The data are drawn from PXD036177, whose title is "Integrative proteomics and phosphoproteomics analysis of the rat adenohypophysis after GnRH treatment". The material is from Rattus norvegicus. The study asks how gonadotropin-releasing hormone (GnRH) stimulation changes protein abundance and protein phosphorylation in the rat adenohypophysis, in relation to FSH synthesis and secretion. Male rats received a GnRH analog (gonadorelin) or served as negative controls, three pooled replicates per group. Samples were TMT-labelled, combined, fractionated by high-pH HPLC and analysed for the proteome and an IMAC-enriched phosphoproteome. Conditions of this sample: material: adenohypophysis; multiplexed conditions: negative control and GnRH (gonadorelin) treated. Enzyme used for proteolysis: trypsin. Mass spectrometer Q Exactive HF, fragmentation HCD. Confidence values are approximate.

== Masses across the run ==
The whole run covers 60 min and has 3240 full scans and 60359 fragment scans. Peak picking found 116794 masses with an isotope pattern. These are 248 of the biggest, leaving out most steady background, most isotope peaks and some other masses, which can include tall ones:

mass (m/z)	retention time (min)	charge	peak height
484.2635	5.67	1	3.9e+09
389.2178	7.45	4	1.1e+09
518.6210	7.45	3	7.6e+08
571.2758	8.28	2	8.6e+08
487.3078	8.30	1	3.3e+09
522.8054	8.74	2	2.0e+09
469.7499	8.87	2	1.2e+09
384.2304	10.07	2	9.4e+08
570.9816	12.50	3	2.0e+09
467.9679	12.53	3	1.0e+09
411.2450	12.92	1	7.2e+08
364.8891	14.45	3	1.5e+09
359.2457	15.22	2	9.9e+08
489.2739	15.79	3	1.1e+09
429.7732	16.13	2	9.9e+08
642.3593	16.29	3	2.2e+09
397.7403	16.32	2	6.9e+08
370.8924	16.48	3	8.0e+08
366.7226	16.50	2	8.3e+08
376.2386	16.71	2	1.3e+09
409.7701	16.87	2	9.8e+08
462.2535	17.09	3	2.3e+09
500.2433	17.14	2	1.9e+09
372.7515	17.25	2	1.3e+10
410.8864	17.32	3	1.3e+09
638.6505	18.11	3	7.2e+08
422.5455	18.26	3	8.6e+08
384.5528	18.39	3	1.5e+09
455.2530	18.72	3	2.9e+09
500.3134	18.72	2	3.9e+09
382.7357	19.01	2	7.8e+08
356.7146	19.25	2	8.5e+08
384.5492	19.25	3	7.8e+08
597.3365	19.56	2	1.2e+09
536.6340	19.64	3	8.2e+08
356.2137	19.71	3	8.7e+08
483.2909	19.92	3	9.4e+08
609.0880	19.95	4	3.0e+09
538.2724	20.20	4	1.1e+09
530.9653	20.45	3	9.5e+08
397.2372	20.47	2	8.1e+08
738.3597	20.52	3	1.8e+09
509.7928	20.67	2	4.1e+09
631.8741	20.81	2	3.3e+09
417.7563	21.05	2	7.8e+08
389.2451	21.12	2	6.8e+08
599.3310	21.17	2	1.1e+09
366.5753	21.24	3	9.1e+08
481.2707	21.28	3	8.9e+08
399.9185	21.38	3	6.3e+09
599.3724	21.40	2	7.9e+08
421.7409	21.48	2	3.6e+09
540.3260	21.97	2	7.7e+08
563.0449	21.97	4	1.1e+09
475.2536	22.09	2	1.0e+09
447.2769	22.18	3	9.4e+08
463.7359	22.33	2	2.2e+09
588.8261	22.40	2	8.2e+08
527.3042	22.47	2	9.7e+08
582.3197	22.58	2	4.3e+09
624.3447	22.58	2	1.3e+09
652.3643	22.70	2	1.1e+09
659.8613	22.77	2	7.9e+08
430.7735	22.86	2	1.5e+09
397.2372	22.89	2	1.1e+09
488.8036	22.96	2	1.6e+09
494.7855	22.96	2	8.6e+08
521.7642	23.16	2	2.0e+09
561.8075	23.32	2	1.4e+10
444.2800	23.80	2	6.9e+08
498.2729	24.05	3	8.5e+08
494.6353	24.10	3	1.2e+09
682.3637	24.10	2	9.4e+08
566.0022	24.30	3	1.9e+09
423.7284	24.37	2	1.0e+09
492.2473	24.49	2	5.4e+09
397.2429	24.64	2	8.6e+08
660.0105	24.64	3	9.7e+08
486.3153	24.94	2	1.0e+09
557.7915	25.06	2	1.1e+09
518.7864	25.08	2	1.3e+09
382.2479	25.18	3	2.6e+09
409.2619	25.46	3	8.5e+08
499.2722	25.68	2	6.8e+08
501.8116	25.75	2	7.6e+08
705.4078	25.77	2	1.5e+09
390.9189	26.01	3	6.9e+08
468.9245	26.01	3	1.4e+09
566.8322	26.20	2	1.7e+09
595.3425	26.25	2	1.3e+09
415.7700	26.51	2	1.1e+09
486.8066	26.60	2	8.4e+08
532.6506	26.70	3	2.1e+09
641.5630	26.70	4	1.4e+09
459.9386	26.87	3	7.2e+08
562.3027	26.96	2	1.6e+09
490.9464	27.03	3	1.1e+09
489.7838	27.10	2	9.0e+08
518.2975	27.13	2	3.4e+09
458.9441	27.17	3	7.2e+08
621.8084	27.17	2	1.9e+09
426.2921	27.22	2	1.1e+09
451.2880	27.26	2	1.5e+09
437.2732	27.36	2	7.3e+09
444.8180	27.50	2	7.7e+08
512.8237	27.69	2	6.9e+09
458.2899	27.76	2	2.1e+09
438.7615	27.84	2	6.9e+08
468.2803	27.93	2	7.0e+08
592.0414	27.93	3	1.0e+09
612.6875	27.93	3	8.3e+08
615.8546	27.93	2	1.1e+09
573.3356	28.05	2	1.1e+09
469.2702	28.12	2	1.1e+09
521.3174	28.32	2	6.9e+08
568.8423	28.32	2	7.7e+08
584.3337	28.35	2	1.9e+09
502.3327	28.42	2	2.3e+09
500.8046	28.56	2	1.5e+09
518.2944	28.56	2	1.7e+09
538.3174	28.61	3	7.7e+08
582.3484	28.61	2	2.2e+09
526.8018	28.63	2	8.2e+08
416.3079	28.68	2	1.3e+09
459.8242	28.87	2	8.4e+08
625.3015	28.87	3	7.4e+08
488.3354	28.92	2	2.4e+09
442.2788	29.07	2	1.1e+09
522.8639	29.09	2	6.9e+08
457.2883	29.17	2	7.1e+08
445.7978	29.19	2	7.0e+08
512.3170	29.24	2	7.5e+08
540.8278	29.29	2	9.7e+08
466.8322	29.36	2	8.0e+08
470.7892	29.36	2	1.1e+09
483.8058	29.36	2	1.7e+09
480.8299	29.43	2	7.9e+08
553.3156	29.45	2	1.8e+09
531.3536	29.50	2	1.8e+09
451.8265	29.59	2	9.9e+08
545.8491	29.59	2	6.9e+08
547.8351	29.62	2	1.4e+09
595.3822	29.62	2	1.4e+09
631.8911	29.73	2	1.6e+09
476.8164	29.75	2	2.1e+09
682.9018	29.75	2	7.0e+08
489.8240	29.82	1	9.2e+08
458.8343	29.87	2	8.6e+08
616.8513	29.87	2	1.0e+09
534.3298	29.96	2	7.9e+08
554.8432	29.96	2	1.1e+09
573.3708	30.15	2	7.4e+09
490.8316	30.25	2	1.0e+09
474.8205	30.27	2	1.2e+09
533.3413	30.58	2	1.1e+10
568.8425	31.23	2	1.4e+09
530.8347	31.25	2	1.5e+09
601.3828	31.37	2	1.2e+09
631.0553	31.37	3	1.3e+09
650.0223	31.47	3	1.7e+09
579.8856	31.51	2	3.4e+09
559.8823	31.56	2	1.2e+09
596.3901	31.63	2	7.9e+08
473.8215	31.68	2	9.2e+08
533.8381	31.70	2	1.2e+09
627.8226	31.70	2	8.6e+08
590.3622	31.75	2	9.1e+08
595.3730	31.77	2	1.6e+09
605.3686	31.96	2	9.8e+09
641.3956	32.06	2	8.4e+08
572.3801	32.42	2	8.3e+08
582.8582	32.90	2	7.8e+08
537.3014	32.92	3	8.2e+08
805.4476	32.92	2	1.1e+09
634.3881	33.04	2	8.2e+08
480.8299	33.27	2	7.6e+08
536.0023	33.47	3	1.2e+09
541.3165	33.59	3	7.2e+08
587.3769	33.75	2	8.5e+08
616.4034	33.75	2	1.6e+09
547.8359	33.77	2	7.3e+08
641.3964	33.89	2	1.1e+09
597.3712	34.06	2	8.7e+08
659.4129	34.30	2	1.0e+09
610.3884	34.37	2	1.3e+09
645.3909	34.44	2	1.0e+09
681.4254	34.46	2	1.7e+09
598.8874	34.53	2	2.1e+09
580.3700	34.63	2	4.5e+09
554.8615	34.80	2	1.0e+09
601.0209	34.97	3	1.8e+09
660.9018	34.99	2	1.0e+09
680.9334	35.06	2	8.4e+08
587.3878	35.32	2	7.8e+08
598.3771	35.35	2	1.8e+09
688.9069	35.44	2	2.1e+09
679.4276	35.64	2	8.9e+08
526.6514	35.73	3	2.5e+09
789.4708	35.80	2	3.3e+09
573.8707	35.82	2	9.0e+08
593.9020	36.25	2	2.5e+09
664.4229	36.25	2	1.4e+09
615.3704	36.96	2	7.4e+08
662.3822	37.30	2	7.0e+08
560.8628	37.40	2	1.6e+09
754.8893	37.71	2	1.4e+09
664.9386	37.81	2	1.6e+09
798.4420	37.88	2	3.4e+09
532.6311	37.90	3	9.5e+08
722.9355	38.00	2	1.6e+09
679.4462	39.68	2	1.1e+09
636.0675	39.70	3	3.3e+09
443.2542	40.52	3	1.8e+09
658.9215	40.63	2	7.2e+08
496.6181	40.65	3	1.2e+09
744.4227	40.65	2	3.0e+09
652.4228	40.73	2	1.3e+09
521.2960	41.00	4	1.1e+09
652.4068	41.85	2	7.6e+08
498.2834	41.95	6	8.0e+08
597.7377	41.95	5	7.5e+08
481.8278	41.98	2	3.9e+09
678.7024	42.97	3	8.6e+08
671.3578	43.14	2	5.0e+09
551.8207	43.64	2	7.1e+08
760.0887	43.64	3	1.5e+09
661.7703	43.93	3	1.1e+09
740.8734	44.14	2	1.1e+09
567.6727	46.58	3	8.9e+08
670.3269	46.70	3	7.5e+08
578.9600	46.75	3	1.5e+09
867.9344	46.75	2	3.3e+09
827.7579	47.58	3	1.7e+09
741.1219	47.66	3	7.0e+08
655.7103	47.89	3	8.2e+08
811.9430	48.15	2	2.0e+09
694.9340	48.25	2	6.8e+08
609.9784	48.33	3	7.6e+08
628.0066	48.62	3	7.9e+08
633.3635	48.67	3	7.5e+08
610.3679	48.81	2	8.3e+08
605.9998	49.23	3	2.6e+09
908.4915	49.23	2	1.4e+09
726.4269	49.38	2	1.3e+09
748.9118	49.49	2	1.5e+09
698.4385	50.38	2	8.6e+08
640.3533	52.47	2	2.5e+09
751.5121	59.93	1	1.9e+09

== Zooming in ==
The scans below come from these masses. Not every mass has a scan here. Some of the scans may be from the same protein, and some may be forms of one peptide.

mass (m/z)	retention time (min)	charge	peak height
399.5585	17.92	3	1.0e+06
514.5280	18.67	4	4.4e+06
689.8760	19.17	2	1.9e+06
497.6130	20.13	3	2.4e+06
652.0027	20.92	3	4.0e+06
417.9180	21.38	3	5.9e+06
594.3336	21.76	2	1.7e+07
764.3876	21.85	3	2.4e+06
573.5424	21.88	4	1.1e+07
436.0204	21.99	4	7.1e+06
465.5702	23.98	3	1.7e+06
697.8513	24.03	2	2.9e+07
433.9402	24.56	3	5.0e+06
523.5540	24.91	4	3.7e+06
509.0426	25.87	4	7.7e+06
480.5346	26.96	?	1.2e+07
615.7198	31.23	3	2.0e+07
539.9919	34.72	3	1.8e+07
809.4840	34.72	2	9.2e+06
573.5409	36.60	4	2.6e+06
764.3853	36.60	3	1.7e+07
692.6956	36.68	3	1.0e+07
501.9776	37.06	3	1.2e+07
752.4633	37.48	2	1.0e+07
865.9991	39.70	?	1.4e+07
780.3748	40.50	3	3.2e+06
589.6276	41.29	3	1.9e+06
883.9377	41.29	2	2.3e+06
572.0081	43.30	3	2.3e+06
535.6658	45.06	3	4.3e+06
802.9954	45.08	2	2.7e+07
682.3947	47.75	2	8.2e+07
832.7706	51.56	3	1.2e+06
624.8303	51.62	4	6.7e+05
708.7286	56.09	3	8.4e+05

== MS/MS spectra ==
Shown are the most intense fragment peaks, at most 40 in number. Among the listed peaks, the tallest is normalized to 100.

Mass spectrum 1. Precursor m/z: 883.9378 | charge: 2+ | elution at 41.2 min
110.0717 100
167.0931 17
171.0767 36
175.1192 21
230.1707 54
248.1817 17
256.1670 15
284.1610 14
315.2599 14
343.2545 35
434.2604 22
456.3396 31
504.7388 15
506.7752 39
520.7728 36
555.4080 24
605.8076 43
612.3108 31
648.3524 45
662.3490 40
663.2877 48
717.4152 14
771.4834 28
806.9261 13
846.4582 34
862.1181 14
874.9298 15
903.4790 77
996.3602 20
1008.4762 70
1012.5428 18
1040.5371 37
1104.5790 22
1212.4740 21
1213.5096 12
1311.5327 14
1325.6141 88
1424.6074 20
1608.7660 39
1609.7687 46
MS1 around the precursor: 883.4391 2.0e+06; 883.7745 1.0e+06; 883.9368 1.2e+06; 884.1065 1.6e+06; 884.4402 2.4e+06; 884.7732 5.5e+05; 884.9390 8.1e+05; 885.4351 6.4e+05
Fragment matches:
y1 +R 175.12
y5 663.29
y10 1212.47
y11 +V 1311.53
y12 +L 1424.61
b1 +(+229.16)-L 343.25
b2 +L 456.34
b3 +V 555.41
b5 +TD 771.48
b8 +MSD 1104.58
a1 315.26
prec-H2O²⁺ 874.93
whole tag 230.17
Putative IDs:
#1 (+229.16)-LLVTDMSDAEQC(+57.02)R, 99%
From: Histone acetyltransferase type B catalytic subunit (Hat1, Q5M939)

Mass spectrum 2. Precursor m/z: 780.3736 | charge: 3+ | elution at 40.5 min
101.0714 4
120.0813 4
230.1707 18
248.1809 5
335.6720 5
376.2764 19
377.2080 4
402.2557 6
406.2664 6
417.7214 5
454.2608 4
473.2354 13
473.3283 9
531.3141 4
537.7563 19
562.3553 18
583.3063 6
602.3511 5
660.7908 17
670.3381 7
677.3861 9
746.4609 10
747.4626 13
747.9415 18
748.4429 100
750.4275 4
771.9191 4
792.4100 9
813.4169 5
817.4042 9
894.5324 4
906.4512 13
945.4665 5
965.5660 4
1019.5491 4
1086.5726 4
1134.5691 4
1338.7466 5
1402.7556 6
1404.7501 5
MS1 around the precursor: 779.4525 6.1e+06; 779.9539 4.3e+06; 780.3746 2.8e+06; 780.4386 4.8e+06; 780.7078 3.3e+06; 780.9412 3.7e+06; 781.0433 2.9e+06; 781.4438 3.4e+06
Fragment matches:
y1 +K(+229.16) 376.28
y2 +W 562.36
y3 +D 677.39
y4 +D 792.41
y5 +N 906.45
y6 +L 1019.55
y7 +D 1134.57
b2 +(+229.16)-SH 454.26
b3 +E 583.31
b4 +S 670.34
b4²⁺ 335.67
b5 +F 817.40
b6 +Q 945.47
b6²⁺ 473.24
b7²⁺ +E 537.76
b9²⁺ +MD 660.79
imm. Q 101.07
imm. F 120.08
whole tag 230.17
Putative IDs:
#1 (+229.16)-SHESFQEMDLNDDWK(+229.16), 99%
From: peptidylprolyl isomerase (Fkbp14, A6K0V4)

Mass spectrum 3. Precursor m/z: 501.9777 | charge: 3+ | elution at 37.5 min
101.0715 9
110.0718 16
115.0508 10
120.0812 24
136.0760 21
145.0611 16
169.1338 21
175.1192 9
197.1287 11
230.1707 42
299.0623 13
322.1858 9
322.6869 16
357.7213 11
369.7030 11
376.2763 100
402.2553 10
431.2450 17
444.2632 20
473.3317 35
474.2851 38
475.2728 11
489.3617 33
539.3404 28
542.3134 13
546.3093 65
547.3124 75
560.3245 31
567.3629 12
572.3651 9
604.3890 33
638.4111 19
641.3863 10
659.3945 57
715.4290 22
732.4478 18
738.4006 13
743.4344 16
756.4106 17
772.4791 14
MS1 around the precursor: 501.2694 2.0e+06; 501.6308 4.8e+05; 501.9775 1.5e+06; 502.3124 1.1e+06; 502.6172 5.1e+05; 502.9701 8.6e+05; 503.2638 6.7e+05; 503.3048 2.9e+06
Fragment matches:
y1 +K(+229.16) 376.28
y2 +L 489.36
y3 +D 604.39
y4 +Q 732.45
b3 +(+229.16)-QTT 560.32
b4 +V 659.39
b5 +I 772.48
y4-H2O²⁺ 357.72
b3-H2O 542.31
b4-H2O 641.39
imm. Q 101.07
whole tag 230.17
Putative IDs:
#1 (+229.16)-QTTVIQDLK(+229.16), 99%
From: Early endosome antigen 1 (Eea1, A0A8I6AIN6)

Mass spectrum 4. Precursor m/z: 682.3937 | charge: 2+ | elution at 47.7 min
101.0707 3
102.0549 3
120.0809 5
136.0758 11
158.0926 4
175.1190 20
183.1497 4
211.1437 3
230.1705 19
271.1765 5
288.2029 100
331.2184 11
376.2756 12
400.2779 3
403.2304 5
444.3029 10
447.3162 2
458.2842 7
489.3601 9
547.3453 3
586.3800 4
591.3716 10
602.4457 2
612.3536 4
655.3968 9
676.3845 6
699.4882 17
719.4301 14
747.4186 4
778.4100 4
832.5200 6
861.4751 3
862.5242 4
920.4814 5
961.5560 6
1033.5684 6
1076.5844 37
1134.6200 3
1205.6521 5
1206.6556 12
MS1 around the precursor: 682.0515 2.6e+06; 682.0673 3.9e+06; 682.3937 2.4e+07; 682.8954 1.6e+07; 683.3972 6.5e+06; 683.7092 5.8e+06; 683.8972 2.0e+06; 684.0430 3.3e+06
Fragment matches:
y1 +R 175.12
y2 +L 288.20
y3 +D 403.23
y7 920.48
y8 +L 1033.57
b1 +(+229.16)-T 331.22
b2 +L 444.30
b3 +F 591.37
b4 +Q 719.43
b5 +L 832.52
b6 +E 961.56
b7 +D 1076.58
y1-NH3 158.09
y2-NH3 271.18
imm. Q 101.07
imm. E 102.05
imm. F 120.08
whole tag 230.17
Putative IDs:
#1 (+229.16)-TLFQLEDLR, 99%
From: Unconventional myosin-Ib (Myo1b, Q05096)

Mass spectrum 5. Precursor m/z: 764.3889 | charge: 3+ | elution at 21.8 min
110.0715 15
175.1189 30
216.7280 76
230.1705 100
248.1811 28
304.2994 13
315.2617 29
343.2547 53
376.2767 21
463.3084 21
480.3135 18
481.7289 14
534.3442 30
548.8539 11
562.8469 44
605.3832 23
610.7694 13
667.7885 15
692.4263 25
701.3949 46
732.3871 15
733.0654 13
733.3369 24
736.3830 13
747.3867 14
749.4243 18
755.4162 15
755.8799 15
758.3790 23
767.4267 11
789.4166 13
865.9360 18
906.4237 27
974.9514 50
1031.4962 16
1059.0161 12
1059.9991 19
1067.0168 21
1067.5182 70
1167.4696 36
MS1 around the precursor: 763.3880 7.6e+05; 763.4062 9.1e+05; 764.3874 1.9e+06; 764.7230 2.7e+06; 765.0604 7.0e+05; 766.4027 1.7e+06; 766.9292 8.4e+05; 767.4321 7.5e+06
Fragment matches:
y1 +R 175.12
y9 1167.47
y13²⁺ 906.42
y14²⁺ +H 974.95
b1 +(+229.16)-I 343.25
b2 +H 480.31
b5 +TGE 767.43
b6²⁺ +K(+229.16) 562.85
b9²⁺ +PFE 749.42
b14²⁺ 1059.02
a1 315.26
prec-H2O³⁺ 758.38
imm. H 110.07
whole tag 230.17
Putative IDs:
#1 (+229.16)-IHTGEK(+229.16)PFEC(+57.02)NQC(+57.02)GR, 90%
From: Zinc finger protein 260 (Znf260, Q62981)

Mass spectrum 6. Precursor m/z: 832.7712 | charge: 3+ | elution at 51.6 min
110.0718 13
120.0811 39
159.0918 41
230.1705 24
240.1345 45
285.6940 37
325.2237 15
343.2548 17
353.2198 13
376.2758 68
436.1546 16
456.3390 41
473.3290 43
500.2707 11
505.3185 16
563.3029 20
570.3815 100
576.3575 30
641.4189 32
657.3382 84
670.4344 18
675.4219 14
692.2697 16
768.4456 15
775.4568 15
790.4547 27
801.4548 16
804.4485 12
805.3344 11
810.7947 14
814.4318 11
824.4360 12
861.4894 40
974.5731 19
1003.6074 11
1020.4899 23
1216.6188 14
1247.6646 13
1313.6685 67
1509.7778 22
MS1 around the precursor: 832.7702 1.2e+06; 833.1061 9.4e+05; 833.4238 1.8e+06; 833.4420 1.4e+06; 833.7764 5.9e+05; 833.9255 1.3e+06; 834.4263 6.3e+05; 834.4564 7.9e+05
Fragment matches:
y1 +K(+229.16) 376.28
y2 +P 473.33
y3 +P 570.38
y3²⁺ 285.69
y4 +A 641.42
y5 +C(+57.02) 801.45
b1 +(+229.16)-L 343.25
b2 +I 456.34
b7 1003.61
b9 +ED 1247.66
b11 +FD 1509.78
imm. F 120.08
imm. W 159.09
whole tag 230.17
Putative IDs:
#1 (+229.16)-LIPYTSVEDFDWC(+57.02)APPK(+229.16), 99%
From: Structural maintenance of chromosomes flexible hinge domain containing 1 (Smchd1, A0A8I6GAU4)

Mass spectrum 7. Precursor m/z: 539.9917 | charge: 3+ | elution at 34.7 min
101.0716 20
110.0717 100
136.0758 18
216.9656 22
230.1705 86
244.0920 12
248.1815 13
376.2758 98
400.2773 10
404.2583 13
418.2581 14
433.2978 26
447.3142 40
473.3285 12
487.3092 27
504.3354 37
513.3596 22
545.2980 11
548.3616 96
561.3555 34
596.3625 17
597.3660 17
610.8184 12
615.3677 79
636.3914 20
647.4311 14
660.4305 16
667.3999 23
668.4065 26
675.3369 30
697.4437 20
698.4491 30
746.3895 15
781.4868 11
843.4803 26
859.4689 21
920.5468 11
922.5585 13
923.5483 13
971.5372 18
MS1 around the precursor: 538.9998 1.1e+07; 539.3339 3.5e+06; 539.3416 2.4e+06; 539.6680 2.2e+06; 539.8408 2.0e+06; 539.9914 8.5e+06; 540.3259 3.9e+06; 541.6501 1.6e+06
Fragment matches:
y1 +K(+229.16) 376.28
y2 +A 447.31
y3 +T 548.36
y4 +V 647.43
b3 +(+229.16)-VSA 487.31
b4 +Q 615.37
b6 +LD 843.48
b7 +Q 971.54
imm. Q 101.07
whole tag 230.17
Putative IDs:
#1 (+229.16)-VSAQLDQVTAK(+229.16), 98%
From: Early endosome antigen 1 (Eea1, A0A8I6AIN6)
Probably co-isolated: (+229.16)-AVIPSHLAYGK(+229.16) (3+), giving b2 400.28, y2 433.30, b3 513.36, y3 596.36, y4 667.40, b5 697.44

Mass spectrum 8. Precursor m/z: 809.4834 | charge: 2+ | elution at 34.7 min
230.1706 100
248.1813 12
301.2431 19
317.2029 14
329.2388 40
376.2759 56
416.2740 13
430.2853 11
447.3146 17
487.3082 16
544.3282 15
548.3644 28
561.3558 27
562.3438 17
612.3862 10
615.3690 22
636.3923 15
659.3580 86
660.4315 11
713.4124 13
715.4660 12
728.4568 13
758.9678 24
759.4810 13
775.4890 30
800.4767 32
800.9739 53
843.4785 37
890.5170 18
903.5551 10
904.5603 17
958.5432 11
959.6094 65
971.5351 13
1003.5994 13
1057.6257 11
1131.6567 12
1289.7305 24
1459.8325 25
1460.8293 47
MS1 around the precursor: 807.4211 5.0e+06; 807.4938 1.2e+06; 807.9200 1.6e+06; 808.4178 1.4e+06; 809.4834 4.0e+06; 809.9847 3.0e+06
Same neutral mass as scan 7, in a different charge state and at about the same time. Recurring here: that scan's b3, b4, b6, b7, y1, y2 and y3.
Fragment matches:
y1 +K(+229.16) 376.28
y2 +A 447.31
y3 +T 548.36
y5 +QV 775.49
y6 +D 890.52
y7 +L 1003.60
y8 +Q 1131.66
y10 +SA 1289.73
b1 +(+229.16)-V 329.24
b2 +S 416.27
b3 +A 487.31
b4 +Q 615.37
b5 +L 728.46
b6 +D 843.48
b7 +Q 971.54
y2-NH3 430.29
a1 301.24
prec-H2O²⁺ 800.48
prec-NH3²⁺ 800.97
whole tag 230.17
Putative IDs:
#1 (+229.16)-VSAQLDQVTAK(+229.16), 99%
From: Early endosome antigen 1 (Eea1, A0A8I6AIN6)

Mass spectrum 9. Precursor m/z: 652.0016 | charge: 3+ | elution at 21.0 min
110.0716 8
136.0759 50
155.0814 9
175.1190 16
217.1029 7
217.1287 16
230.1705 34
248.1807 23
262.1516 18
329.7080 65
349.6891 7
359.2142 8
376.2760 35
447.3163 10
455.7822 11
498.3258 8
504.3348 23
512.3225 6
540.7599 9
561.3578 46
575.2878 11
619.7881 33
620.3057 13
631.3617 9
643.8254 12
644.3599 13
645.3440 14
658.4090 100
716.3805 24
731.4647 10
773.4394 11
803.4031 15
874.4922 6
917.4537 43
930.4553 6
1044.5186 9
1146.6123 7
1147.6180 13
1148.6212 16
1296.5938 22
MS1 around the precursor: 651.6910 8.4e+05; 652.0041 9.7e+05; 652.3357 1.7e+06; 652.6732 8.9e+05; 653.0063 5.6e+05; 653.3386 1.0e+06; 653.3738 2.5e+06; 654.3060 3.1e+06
Fragment matches:
y1 +K(+229.16) 376.28
y2 +A 447.32
y3 +G 504.33
y4 +G 561.36
y5 +P 658.41
y5²⁺ 329.71
y6 +D 773.44
y7 +T 874.49
b1 +(+229.16)-E 359.21
b4 +QGT 645.34
b5 +A 716.38
b6 +S 803.40
b7 +N 917.45
b10 +YTD 1296.59
internal-PG 155.08
imm. Y 136.08
whole tag 230.17
Putative IDs:
#1 (+229.16)-EQGTASNYTDPGGAK(+229.16), 99%
From: ALF transcription elongation factor 4 (Aff4, A0A8I6GGV9)

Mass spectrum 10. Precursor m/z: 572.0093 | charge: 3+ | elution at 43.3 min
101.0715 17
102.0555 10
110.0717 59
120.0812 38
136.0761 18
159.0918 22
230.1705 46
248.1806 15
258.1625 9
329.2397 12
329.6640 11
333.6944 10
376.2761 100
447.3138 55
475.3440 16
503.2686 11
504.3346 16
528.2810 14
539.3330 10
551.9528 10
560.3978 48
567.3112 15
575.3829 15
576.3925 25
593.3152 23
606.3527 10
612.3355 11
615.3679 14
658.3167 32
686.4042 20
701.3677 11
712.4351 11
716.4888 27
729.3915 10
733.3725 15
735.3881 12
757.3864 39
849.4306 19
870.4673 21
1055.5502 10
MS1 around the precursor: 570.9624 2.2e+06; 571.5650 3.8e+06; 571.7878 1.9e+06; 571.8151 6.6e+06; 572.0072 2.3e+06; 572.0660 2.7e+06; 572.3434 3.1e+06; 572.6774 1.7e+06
Fragment matches:
y1 +K(+229.16) 376.28
y2 +A 447.31
y3 +I 560.40
y5 +GV 716.49
b4 658.32
b5 +V 757.39
b6 +I 870.47
b8 +QG 1055.55
a5 729.39
imm. Q 101.07
whole tag 230.17
Putative IDs:
#1 (+229.16)-GPNC(+57.02)VIQGVIAK(+229.16), 99%
From: Structural maintenance of chromosomes flexible hinge domain containing 1 (Smchd1, A0A8I6GAU4)

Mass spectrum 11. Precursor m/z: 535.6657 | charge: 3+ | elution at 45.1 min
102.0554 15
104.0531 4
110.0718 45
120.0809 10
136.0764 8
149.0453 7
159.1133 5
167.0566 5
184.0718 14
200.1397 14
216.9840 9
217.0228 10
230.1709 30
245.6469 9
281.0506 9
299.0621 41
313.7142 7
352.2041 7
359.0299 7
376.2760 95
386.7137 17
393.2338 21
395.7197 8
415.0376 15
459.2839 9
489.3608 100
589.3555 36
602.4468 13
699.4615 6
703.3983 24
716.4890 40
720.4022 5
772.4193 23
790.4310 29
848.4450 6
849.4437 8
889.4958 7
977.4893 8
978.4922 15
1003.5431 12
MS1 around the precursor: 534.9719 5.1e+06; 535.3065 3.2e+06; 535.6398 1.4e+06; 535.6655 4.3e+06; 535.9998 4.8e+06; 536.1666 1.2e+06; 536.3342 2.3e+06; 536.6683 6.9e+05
Fragment matches:
y1 +K(+229.16) 376.28
y2 +L 489.36
y3 +I 602.45
y4 +N 716.49
b1 +(+229.16)-Y 393.23
b3 +PV 589.36
b4 +N 703.40
b5 +S 790.43
b6 +V 889.50
b7 +N 1003.54
y4-NH3 699.46
b5-H2O 772.42
imm. Y 136.08
whole tag 230.17
Putative IDs:
#1 (+229.16)-YPVNSVNILK(+229.16), 99%
From: T-complex protein 1 subunit alpha (Tcp1, P28480)

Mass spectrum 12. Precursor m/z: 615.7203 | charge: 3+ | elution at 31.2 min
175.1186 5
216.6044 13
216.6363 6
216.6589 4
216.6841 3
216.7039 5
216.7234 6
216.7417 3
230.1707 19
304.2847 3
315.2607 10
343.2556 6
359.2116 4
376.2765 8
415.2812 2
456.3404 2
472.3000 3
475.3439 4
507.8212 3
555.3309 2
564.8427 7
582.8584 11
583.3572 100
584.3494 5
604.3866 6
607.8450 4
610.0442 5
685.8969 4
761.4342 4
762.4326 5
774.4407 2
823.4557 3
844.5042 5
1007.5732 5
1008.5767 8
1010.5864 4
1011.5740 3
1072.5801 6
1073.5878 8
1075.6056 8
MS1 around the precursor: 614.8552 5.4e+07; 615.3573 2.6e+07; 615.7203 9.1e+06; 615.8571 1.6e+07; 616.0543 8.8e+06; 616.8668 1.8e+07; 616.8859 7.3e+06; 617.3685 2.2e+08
Fragment matches:
y1 +K(+229.16) 376.28
y2 +V 475.34
y3 +E 604.39
b3²⁺ +(+229.16)-K(+229.16)LE 415.28
b5²⁺ +AN 507.82
b6²⁺ +N 564.84
prec-NH3³⁺ 610.04
whole tag 230.17
Putative IDs:
#1 (+229.16)-K(+229.16)LEANNLEVK(+229.16), 90%
From: Early endosome antigen 1 (Eea1, A0A8I6AIN6)

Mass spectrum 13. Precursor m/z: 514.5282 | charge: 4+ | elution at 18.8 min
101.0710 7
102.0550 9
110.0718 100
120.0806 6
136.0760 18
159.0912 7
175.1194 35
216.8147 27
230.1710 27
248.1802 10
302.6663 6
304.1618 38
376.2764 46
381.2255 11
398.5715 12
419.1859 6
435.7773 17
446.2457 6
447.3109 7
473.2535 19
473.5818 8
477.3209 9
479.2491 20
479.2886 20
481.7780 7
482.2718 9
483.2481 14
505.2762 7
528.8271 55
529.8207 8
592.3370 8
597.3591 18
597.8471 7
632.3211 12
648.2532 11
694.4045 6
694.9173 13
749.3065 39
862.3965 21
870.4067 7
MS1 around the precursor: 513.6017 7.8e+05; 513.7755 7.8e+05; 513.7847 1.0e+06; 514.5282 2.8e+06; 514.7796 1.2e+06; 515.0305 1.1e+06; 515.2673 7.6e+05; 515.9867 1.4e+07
Fragment matches:
y1 +R 175.12
y2 +E 304.16
y3 +D 419.19
y5 +ND 648.25
y6 +T 749.31
y7 +I 862.40
b4²⁺ 435.78
b5²⁺ +S 479.29
b6²⁺ +V 528.83
b7²⁺ +H 597.36
b7³⁺ 398.57
imm. E 102.06
imm. H 110.07
whole tag 230.17
Putative IDs:
#1 (+229.16)-K(+229.16)PADSVHITNDDER, 99%
From: Structural maintenance of chromosomes flexible hinge domain containing 1 (Smchd1, A0A8I6GAU4)

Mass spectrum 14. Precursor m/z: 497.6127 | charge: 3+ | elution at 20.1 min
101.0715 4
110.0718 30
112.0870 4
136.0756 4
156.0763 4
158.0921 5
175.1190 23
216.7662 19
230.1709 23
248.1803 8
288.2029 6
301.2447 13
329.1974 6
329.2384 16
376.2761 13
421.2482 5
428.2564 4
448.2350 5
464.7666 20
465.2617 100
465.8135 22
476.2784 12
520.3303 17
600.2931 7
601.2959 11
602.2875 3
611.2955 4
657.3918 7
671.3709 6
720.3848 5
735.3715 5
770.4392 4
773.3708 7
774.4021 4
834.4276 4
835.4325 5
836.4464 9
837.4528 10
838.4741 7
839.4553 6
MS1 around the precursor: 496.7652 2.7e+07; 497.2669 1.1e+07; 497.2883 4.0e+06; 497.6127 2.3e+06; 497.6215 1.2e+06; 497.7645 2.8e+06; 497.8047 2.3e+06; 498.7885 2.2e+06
Fragment matches:
y1 +K(+229.16) 376.28
y3 +GS 520.33
y4 +H 657.39
y4²⁺ 329.20
b1 +(+229.16)-V 329.24
b2 +M(+15.99) 476.28
b4 +MQ 735.37
b4-CH4SO 671.37
b5-CH4SO 770.44
a1 301.24
imm. Q 101.07
imm. H 110.07
whole tag 230.17
Putative IDs:
#1 (+229.16)-VM(+15.99)MQVHGSK(+229.16), 95%
From: Mitochondrial adenyl nucleotide antiporter SLC25A24 (Slc25a24, B1WC67)

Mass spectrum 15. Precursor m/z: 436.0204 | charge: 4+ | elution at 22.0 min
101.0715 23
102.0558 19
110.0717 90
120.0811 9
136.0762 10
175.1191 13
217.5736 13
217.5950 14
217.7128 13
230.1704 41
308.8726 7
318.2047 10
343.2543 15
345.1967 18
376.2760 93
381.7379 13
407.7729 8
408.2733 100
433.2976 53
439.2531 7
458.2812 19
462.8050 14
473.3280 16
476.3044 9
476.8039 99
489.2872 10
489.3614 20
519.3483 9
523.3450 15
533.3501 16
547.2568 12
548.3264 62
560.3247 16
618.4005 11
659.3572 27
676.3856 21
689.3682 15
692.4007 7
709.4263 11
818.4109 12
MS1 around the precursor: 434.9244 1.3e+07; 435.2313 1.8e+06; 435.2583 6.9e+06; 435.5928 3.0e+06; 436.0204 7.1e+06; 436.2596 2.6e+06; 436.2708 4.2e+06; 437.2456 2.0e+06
Fragment matches: -
Putative IDs: none found

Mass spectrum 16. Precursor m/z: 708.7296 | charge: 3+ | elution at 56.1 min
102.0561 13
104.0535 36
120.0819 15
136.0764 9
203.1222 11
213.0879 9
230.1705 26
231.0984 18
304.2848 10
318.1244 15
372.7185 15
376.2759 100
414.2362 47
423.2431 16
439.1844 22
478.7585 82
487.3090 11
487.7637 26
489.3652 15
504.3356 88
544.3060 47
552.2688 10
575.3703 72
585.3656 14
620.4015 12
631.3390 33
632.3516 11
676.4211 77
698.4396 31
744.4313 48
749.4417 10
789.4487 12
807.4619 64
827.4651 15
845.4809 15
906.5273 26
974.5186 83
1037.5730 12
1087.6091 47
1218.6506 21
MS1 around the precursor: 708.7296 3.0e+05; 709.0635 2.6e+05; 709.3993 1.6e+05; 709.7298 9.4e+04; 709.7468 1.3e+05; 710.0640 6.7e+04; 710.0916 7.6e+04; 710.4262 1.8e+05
Fragment matches:
y1 +K(+229.16) 376.28
y2 +Q 504.34
y3 +A 575.37
y4 +T 676.42
y5 +M 807.46
y6 +V 906.53
y7 +M 1037.57
b4 631.34
b5 +I 744.43
b6 +T 845.48
b7 +E 974.52
b8 +L 1087.61
b9 +M 1218.65
y2-NH3 487.31
y5-H2O 789.45
b6-H2O 827.47
internal-TE-H2O 213.09
internal-TE 231.10
imm. E 102.06
imm. M 104.05
whole tag 230.17
Putative IDs:
#1 (+229.16)-MQAAITELMVMTAQK(+229.16), 99%
From: Early endosome antigen 1 (Eea1, A0A8I6AIN6)

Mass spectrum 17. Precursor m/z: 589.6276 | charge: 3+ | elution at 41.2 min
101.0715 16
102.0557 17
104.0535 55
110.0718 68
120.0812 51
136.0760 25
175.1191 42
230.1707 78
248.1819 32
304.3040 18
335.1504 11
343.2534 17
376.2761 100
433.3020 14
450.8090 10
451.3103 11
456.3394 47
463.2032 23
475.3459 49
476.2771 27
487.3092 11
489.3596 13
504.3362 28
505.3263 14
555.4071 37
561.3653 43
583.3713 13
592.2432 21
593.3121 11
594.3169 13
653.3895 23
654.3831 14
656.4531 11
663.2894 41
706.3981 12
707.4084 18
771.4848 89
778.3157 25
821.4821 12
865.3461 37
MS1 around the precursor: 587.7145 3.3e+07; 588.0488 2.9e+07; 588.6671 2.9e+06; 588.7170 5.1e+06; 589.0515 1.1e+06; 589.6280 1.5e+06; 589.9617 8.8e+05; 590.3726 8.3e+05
The same neutral mass as scan 1, in a different charge state and at about the same time. Recurring here: that scan's b1, b2, b3, b5, y1 and y5.
Fragment matches:
y1 +R 175.12
y2 +C(+57.02) 335.15
y3 +Q 463.20
y5 +AE 663.29
y6 +D 778.32
y7 +S 865.35
b1 +(+229.16)-L 343.25
b2 +L 456.34
b3 +V 555.41
b4 +T 656.45
b5 +D 771.48
imm. Q 101.07
imm. E 102.06
imm. M 104.05
whole tag 230.17
Putative IDs:
#1 (+229.16)-LLVTDMSDAEQC(+57.02)R, 99%
From: Histone acetyltransferase type B catalytic subunit (Hat1, Q5M939)

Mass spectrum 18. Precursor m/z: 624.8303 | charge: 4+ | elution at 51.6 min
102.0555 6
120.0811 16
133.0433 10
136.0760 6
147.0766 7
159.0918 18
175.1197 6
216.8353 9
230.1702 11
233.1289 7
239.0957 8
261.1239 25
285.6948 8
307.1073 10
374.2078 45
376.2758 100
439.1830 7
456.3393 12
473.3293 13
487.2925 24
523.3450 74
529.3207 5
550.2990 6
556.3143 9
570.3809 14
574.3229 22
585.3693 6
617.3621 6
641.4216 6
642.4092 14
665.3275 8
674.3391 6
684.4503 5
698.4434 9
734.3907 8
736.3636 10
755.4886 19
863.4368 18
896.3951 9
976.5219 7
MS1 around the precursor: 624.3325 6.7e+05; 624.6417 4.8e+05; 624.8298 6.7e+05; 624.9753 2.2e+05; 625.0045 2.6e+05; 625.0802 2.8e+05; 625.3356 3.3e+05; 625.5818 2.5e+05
Same neutral mass as scan 6, at another charge and at about the same time. Recurring here: scan 6's b2, y1, y2, y3, y3²⁺ and y4.
Fragment matches:
y1 +K(+229.16) 376.28
y2 +P 473.33
y3 +P 570.38
y3²⁺ 285.69
y4 +A 641.42
b2 +(+229.16)-LI 456.34
b4-H2O 698.44
internal-IPY 374.21
imm. E 102.06
imm. F 120.08
imm. C(cam) 133.04
imm. Y 136.08
imm. W 159.09
whole tag 230.17
Putative IDs:
#1 (+229.16)-LIPYTSVEDFDWC(+57.02)APPK(+229.16), 90%
From: Structural maintenance of chromosomes flexible hinge domain containing 1 (Smchd1, A0A8I6GAU4)

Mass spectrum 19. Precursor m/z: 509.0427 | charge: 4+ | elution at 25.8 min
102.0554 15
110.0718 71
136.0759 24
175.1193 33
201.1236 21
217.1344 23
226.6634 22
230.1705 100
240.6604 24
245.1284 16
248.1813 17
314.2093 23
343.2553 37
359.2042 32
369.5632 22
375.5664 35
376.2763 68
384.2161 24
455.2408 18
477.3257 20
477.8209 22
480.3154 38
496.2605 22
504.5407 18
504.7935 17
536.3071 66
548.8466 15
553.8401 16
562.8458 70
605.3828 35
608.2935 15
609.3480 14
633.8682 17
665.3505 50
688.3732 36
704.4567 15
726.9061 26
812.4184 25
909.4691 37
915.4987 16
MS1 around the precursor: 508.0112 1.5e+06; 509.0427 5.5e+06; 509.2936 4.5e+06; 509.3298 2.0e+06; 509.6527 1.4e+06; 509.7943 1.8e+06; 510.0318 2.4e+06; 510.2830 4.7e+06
Fragment matches:
y1 +K(+229.16) 376.28
y2 +C(+57.02) 536.31
y3 +E 665.35
y4 +F 812.42
y5 +P 909.47
y5²⁺ 455.24
y6²⁺ +K(+229.16) 633.87
y8²⁺ +GE 726.91
b1 +(+229.16)-I 343.26
b2 +H 480.32
b2²⁺ 240.66
b5²⁺ +TGE 384.22
b6²⁺ +K(+229.16) 562.85
b6³⁺ 375.57
b6-H2O²⁺ 553.84
prec-H2O⁴⁺ 504.54
internal-PF-CO 217.13
internal-PF 245.13
imm. E 102.06
imm. H 110.07
whole tag 230.17
prec-H2O⁴⁺ 13C 504.79
Putative IDs:
#1 (+229.16)-IHTGEK(+229.16)PFEC(+57.02)K(+229.16), 99%
From: a variant or close relative of Zinc finger protein 260 (Znf260, Q62981)

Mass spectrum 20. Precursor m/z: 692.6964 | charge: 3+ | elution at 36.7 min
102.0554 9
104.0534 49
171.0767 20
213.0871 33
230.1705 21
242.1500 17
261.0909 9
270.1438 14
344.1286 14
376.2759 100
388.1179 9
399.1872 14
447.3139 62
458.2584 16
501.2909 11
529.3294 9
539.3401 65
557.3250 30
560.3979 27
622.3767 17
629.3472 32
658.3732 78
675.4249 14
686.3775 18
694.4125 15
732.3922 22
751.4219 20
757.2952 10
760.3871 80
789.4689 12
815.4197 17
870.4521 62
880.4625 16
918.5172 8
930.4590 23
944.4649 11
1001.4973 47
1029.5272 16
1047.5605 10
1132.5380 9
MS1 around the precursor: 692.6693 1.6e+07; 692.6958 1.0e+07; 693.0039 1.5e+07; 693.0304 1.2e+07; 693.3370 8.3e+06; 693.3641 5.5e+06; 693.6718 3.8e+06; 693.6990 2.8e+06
Fragment matches:
y1 +K(+229.16) 376.28
y2 +A 447.31
y3 +L 560.40
y4 +D 675.42
y5 +N 789.47
y6 +E 918.52
y7 +E 1047.56
b3 +(+229.16)-VGD 501.29
b5 +AG 629.35
b8 +M(+15.99)PG 930.46
b9 +V 1029.53
imm. E 102.06
imm. M 104.05
whole tag 230.17
Putative IDs:
#1 (+229.16)-VGDAGM(+15.99)PGVEENDLAK(+229.16), 65%
#2 (+229.16)-VGDAGMP(+15.99)GVEENDLAK(+229.16), 35%
From: Protein GOLM2 (Golm2, D3ZW58)
Probably co-isolated: (+229.16)-NNVTPDMMEEM(+15.99)YK(+229.16) (3+), giving b2 458.26, y2 539.34, b3 557.33, b4 658.37, y3 686.38, y4 815.42, b6 870.45, y5 944.46, b7 1001.50, b8 1132.54

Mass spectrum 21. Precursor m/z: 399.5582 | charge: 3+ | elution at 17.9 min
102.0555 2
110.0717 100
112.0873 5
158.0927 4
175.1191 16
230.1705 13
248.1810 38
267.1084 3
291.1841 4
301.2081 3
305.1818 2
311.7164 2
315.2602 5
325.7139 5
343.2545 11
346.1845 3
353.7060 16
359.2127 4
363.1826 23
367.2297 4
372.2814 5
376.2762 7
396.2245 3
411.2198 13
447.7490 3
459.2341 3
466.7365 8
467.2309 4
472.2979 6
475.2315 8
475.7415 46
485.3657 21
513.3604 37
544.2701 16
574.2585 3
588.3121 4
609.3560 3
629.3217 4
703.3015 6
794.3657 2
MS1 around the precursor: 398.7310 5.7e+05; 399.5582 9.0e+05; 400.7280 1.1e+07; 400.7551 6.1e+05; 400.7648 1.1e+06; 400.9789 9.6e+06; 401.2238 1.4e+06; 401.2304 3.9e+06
Fragment matches:
y1 +R 175.12
y3 +GN 346.18
y4 +Q(+0.98) 475.23
y5 +I 588.31
b1 +(+229.16)-E 359.21
b2 +L 472.30
b3 +H 609.36
b3²⁺ 305.18
y1-NH3 158.09
y7-NH3²⁺ 411.22
imm. E 102.06
imm. H 110.07
imm. R-NH3 112.09
whole tag 230.17
Putative IDs:
#1 (+229.16)-ELHIQ(+0.98)GNR, 75%
#2 (+229.16)-ELHIQGN(+0.98)R, 25%
From: Ras suppressor protein 1 (Rsu1, A0A8I5ZQM5)

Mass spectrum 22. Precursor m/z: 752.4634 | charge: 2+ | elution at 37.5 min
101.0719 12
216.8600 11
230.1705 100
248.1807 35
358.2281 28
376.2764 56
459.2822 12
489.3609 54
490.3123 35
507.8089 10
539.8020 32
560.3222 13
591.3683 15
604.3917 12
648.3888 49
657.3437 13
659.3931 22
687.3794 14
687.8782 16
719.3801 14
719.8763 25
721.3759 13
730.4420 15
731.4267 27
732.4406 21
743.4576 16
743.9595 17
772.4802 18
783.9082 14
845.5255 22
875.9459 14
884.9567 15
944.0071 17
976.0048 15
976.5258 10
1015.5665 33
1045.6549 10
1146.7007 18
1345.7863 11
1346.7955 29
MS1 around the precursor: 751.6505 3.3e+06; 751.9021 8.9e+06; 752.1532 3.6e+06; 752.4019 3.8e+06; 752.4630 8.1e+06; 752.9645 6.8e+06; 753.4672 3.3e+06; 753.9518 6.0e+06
Same neutral mass as scan 3, at another charge and at about the same time. Shared peaks include scan 3's b3, b4, b5, y1, y2, y3 and y4.
Fragment matches:
y1 +K(+229.16) 376.28
y2 +L 489.36
y3 +D 604.39
y4 +Q 732.44
y5 +I 845.53
y7 +TV 1045.65
y8 +T 1146.70
b1 +(+229.16)-Q 358.23
b2 +T 459.28
b3 +T 560.32
b4 +V 659.39
b5 +I 772.48
b7 +QD 1015.57
prec-H2O²⁺ 743.46
prec-NH3²⁺ 743.96
imm. Q 101.07
whole tag 230.17
Putative IDs:
#1 (+229.16)-QTTVIQDLK(+229.16), 99%
From: Early endosome antigen 1 (Eea1, A0A8I6AIN6)

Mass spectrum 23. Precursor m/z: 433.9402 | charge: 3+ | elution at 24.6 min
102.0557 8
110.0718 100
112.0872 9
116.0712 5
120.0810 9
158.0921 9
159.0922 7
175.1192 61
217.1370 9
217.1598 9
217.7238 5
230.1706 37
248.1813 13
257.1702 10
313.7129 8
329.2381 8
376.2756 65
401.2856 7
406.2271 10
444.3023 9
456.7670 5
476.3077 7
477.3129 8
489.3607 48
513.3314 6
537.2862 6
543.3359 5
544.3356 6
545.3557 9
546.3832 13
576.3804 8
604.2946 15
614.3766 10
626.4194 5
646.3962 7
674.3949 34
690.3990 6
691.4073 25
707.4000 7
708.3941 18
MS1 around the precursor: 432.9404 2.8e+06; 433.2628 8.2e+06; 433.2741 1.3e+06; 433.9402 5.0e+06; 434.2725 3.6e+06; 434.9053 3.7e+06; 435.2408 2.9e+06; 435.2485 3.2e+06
Fragment matches:
y1 +K(+229.16) 376.28
y2 +L 489.36
y3 +H 626.42
y3²⁺ 313.71
b2 +(+229.16)-TL 444.30
b3 +T 545.36
b4 +E 674.39
b5²⁺ +H 406.23
a4 646.40
imm. E 102.06
imm. H 110.07
whole tag 230.17
Putative IDs:
#1 (+229.16)-TLTEHLK(+229.16), 70%
#2 (+229.16)-TLETHIK(+229.16), 25%
From: ALF transcription elongation factor 4 (Aff4, A0A8I6GGV9), if the peptide is right

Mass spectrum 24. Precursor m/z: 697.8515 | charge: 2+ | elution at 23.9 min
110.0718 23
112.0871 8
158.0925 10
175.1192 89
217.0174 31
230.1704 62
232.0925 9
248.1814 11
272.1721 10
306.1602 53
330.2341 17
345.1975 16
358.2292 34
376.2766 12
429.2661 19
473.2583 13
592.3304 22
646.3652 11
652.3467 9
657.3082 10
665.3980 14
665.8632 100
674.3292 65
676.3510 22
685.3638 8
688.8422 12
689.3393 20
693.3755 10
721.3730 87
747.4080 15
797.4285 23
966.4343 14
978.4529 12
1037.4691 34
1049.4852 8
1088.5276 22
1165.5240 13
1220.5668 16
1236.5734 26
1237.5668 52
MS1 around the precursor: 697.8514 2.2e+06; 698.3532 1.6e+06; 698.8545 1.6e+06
Fragment matches:
y1 +R 175.12
y5 674.33
y7 +YE 966.43
y8 +A 1037.47
b1 +(+229.16)-Q 358.23
b2 +A 429.27
b3 +Y 592.33
b4 +E 721.37
b6 +PC(+57.02) 978.45
y1-NH3 158.09
y5-NH3 657.31
a1 330.23
a4 693.38
prec-H2O²⁺ 688.84
prec-NH3²⁺ 689.34
imm. R-NH3 112.09
whole tag 230.17
Putative IDs:
#1 (+229.16)-QAYEPC(+57.02)LER, 99%
From: Unconventional myosin-Ib (Myo1b, Q05096)

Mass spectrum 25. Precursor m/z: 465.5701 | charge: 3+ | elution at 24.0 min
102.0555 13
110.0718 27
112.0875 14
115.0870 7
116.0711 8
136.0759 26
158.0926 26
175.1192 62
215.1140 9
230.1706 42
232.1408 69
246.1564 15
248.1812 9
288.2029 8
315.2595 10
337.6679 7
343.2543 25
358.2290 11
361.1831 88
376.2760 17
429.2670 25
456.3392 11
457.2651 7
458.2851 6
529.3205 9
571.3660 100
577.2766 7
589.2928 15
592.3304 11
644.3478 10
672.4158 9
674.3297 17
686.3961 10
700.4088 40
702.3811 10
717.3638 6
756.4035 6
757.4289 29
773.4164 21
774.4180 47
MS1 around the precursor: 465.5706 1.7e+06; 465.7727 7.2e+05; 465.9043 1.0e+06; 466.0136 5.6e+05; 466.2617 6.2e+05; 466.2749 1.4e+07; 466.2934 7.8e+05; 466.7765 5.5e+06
Same neutral mass as scan 24, in a different charge state and at about the same time. Shared peaks include scan 24's b1, b2, b3, y1 and y5.
Fragment matches:
y1 +R 175.12
y4 +C(+57.02)LE 577.28
y5 +P 674.33
y5²⁺ 337.67
b1 +(+229.16)-Q 358.23
b2 +A 429.27
b3 +Y 592.33
y1-NH3 158.09
imm. E 102.06
imm. R-NH3 112.09
imm. Y 136.08
whole tag 230.17
Putative IDs:
#1 (+229.16)-QAYEPC(+57.02)LER, 99%
From: Unconventional myosin-Ib (Myo1b, Q05096)

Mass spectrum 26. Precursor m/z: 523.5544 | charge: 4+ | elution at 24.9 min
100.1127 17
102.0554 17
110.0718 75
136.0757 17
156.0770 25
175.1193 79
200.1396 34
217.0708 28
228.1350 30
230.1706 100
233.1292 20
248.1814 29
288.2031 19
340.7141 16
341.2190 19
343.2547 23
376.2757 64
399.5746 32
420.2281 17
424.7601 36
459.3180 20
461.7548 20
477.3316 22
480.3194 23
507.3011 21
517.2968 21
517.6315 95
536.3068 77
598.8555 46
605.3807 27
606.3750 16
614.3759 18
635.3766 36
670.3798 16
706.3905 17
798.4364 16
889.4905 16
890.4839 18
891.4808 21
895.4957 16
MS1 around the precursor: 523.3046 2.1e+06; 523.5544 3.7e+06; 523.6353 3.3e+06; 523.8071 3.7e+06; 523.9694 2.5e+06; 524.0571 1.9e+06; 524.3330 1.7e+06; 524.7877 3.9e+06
Fragment matches:
y1 +K(+229.16) 376.28
y2 +C(+57.02) 536.31
y3 +V 635.38
y4 +Y 798.44
y5 +P 895.50
b1 +(+229.16)-I 343.25
b2 +H 480.32
b5²⁺ +TEE 420.23
b6²⁺ +K(+229.16) 598.86
b6³⁺ 399.57
imm. E 102.06
imm. H 110.07
imm. Y 136.08
whole tag 230.17
Putative IDs:
#1 (+229.16)-IHTEEK(+229.16)PYVC(+57.02)K(+229.16), 99%
From: a variant or close relative of Zinc finger protein 260 (Znf260, Q62981)

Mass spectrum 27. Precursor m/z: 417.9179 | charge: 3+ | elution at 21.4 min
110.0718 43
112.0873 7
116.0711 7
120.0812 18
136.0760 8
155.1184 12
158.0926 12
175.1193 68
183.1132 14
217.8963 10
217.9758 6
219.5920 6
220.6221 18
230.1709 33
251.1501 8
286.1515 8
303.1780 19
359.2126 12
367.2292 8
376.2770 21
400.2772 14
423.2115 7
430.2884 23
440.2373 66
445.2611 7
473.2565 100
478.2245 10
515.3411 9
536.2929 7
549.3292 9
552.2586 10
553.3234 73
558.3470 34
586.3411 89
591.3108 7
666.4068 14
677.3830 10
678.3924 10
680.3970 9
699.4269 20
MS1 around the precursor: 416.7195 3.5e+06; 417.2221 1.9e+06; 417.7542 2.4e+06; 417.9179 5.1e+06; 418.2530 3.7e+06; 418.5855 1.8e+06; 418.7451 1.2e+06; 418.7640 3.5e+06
Fragment matches:
y1 +R 175.12
y2 +Q 303.18
y3 +H 440.24
y3²⁺ 220.62
y4 +I 553.32
y5 +I 666.41
b1 +(+229.16)-E 359.21
b2 +N 473.26
b3 +L 586.34
b4 +I 699.43
y1-NH3 158.09
y2-NH3 286.15
y3-NH3 423.21
y4-NH3 536.29
a2 445.26
a3 558.35
internal-IH 251.15
imm. H 110.07
imm. R-NH3 112.09
whole tag 230.17
Putative IDs:
#1 (+229.16)-ENLIIHQR, 99%
From: Zinc finger protein 260 (Znf260, Q62981)

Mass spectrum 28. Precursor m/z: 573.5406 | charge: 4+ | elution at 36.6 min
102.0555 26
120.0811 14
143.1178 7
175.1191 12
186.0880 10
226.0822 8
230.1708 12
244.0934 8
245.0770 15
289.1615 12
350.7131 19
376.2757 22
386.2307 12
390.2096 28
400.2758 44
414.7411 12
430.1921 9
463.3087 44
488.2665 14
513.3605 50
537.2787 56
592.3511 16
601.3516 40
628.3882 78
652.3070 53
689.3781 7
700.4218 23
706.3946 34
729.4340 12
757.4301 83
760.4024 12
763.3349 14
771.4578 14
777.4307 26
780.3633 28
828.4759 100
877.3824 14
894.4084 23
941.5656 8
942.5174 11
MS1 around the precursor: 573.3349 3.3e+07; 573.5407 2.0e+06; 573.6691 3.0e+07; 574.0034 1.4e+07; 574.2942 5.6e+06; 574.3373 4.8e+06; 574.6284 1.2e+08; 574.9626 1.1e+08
Fragment matches:
y1 +K(+229.16) 376.28
y2 +S 463.31
imm. E 102.06
imm. F 120.08
whole tag 230.17
Putative IDs:
#1 (+229.16)-FFDENESPVDPQHGSK(+229.16), 60%
From: Protein GOLM2 (Golm2, D3ZW58), if the peptide is right
Probably co-isolated: (+229.16)-SGNIVAGIANESK(+229.16) (3+), giving b3 488.27, y3 592.35, b4 601.35, b5 700.42, y4 706.39, b6 771.46, y5 777.43, b7 828.48, b8 941.57

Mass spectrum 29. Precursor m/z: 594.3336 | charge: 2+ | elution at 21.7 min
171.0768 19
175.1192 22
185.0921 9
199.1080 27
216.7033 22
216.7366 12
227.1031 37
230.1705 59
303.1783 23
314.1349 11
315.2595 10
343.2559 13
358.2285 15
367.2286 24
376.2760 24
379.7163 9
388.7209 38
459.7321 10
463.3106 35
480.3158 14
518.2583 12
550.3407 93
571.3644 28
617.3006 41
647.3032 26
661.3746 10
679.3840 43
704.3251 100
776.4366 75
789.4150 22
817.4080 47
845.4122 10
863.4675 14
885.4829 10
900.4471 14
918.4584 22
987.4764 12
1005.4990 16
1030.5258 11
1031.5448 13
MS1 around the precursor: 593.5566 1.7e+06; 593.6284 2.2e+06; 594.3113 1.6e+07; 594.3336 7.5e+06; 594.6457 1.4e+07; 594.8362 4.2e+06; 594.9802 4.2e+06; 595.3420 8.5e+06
Fragment matches:
y1 +R 175.12
y2 +Q 303.18
y5 +GQE 617.30
y7 +LN(+0.98) 845.41
b1 +(+229.16)-I 343.26
b3 +LN(+0.98) 571.36
b6 +GQE 885.48
a1 315.26
whole tag 230.17
Putative IDs:
#1 (+229.16)-ILN(+0.98)GQEQR, 50%
From: Structural maintenance of chromosomes flexible hinge domain containing 1 (Smchd1, A0A8I6GAU4), if the peptide is right

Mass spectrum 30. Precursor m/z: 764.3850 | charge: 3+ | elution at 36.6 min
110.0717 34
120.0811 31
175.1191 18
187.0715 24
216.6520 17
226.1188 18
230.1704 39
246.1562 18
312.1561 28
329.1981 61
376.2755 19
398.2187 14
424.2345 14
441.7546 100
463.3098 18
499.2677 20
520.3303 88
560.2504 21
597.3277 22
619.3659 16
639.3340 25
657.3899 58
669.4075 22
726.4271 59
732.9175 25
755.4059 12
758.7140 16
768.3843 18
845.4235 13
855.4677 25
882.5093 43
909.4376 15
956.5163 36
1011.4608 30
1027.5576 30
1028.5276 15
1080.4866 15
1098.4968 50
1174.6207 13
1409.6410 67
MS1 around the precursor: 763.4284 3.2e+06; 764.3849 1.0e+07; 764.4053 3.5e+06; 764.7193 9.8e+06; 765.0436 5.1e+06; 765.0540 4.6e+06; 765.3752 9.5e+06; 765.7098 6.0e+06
Fragment matches:
y1 +K(+229.16) 376.28
y2 +S 463.31
y3 +G 520.33
y4 +H 657.39
y4²⁺ 329.20
y6 +PQ 882.51
y6²⁺ 441.75
y7²⁺ +D 499.27
y9²⁺ +PV 597.33
b3 +(+229.16)-FFD 639.33
b4 +E 768.38
b6 +NE 1011.46
b7 +S 1098.50
b10 +PVD 1409.64
b7-H2O 1080.49
prec-NH3³⁺ 758.71
internal-PQ 226.12
internal-PVD 312.16
imm. H 110.07
imm. F 120.08
whole tag 230.17
Putative IDs:
#1 (+229.16)-FFDENESPVDPQHGSK(+229.16), 99%
From: Protein GOLM2 (Golm2, D3ZW58)

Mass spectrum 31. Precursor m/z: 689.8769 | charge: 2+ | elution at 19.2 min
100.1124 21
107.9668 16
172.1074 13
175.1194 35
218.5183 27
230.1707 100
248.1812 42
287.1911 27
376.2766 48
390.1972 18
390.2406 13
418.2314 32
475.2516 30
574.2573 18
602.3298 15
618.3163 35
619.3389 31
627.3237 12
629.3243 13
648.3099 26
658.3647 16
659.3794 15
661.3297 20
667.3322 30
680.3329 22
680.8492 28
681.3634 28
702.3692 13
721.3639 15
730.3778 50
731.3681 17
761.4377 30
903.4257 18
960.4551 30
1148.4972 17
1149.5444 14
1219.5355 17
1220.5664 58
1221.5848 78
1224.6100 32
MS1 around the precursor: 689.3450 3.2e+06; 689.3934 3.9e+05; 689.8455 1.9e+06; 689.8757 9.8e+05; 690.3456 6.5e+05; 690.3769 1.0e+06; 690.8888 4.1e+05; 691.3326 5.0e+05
Fragment matches:
y1 +K(+229.16) 376.28
y4 +EQQ 761.44
b1 +(+229.16)-C(+57.02) 390.20
b3 +LD 618.32
prec-NH3²⁺ 681.36
whole tag 230.17
Putative IDs:
#1 (+229.16)-C(+57.02)LDEQQK(+229.16), 90%
From: Serine/threonine-protein kinase Nek9 (Nek9, A0A8I6AQL7)

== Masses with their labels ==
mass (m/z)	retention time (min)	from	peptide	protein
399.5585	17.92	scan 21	(+229.16)-ELHIQ(+0.98)GNR (site uncertain)	Rsu1
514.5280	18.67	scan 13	(+229.16)-K(+229.16)PADSVHITNDDER	Smchd1
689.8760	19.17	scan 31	(+229.16)-C(+57.02)LDEQQK(+229.16)	Nek9
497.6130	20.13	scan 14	(+229.16)-VM(+15.99)MQVHGSK(+229.16)	Slc25a24
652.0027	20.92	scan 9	(+229.16)-EQGTASNYTDPGGAK(+229.16)	Aff4
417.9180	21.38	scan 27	(+229.16)-ENLIIHQR	Znf260
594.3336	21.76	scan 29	(+229.16)-ILN(+0.98)GQEQR (only a guess)	Smchd1, if the peptide is right
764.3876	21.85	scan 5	(+229.16)-IHTGEK(+229.16)PFEC(+57.02)NQC(+57.02)GR	Znf260
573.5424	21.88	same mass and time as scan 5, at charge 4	(+229.16)-IHTGEK(+229.16)PFEC(+57.02)NQC(+57.02)GR	Znf260
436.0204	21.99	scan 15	no label	-
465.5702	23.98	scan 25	(+229.16)-QAYEPC(+57.02)LER	Myo1b
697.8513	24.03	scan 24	(+229.16)-QAYEPC(+57.02)LER	Myo1b
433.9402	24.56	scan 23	(+229.16)-TLTEHLK(+229.16) (uncertain)	Aff4, if the peptide is right
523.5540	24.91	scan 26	(+229.16)-IHTEEK(+229.16)PYVC(+57.02)K(+229.16)	a variant or close relative of Znf260
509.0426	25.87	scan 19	(+229.16)-IHTGEK(+229.16)PFEC(+57.02)K(+229.16)	a variant or close relative of Znf260
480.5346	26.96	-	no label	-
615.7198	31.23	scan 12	(+229.16)-K(+229.16)LEANNLEVK(+229.16)	Eea1
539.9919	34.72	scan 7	(+229.16)-VSAQLDQVTAK(+229.16)	Eea1
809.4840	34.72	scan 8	(+229.16)-VSAQLDQVTAK(+229.16)	Eea1
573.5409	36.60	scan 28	(+229.16)-FFDENESPVDPQHGSK(+229.16) (uncertain)	Golm2, if the peptide is right
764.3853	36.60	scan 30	(+229.16)-FFDENESPVDPQHGSK(+229.16)	Golm2
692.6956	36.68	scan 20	(+229.16)-VGDAGM(+15.99)PGVEENDLAK(+229.16) (site uncertain)	Golm2
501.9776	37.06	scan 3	(+229.16)-QTTVIQDLK(+229.16)	Eea1
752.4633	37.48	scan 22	(+229.16)-QTTVIQDLK(+229.16)	Eea1
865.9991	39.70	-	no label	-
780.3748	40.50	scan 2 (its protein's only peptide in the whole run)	(+229.16)-SHESFQEMDLNDDWK(+229.16)	Fkbp14 (rests on one peptide)
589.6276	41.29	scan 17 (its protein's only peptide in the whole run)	(+229.16)-LLVTDMSDAEQC(+57.02)R	Hat1 (rests on one peptide)
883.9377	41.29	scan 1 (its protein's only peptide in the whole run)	(+229.16)-LLVTDMSDAEQC(+57.02)R	Hat1 (rests on one peptide)
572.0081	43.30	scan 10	(+229.16)-GPNC(+57.02)VIQGVIAK(+229.16)	Smchd1
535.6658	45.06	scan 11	(+229.16)-YPVNSVNILK(+229.16)	Tcp1
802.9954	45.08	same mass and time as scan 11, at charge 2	(+229.16)-YPVNSVNILK(+229.16)	Tcp1
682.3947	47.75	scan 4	(+229.16)-TLFQLEDLR	Myo1b
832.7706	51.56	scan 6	(+229.16)-LIPYTSVEDFDWC(+57.02)APPK(+229.16)	Smchd1
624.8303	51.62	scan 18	(+229.16)-LIPYTSVEDFDWC(+57.02)APPK(+229.16)	Smchd1
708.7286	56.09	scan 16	(+229.16)-MQAAITELMVMTAQK(+229.16)	Eea1

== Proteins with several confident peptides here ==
- Scans 3, 7, 8, 12, 16 and 22: 4 peptides of Early endosome antigen 1 (Eea1, A0A8I6AIN6). These scans cover residues 350-358, 833-843, 881-890 and 981-995 of its 1558 residues.
- Scans 4, 24 and 25: 2 peptides of Unconventional myosin-Ib (Myo1b, Q05096). These scans cover residues 636-644 and 692-700 of its 1136 residues.
- Scans 5, 19, 26 and 27: 4 peptides of Zinc finger protein 260 (Znf260, Q62981) or of its close relatives.
- Scans 6, 10, 13 and 18: 3 peptides of Structural maintenance of chromosomes flexible hinge domain containing 1 (Smchd1, A0A8I6GAU4). These scans cover residues 377-390, 566-582 and 966-977 of its 2092 residues. Scan 29 may belong here too.
- Scans 20 and 30: 2 peptides of Protein GOLM2 (Golm2, D3ZW58). These scans cover residues 245-260 and 359-374 of its 435 residues. Scan 28 may belong here too.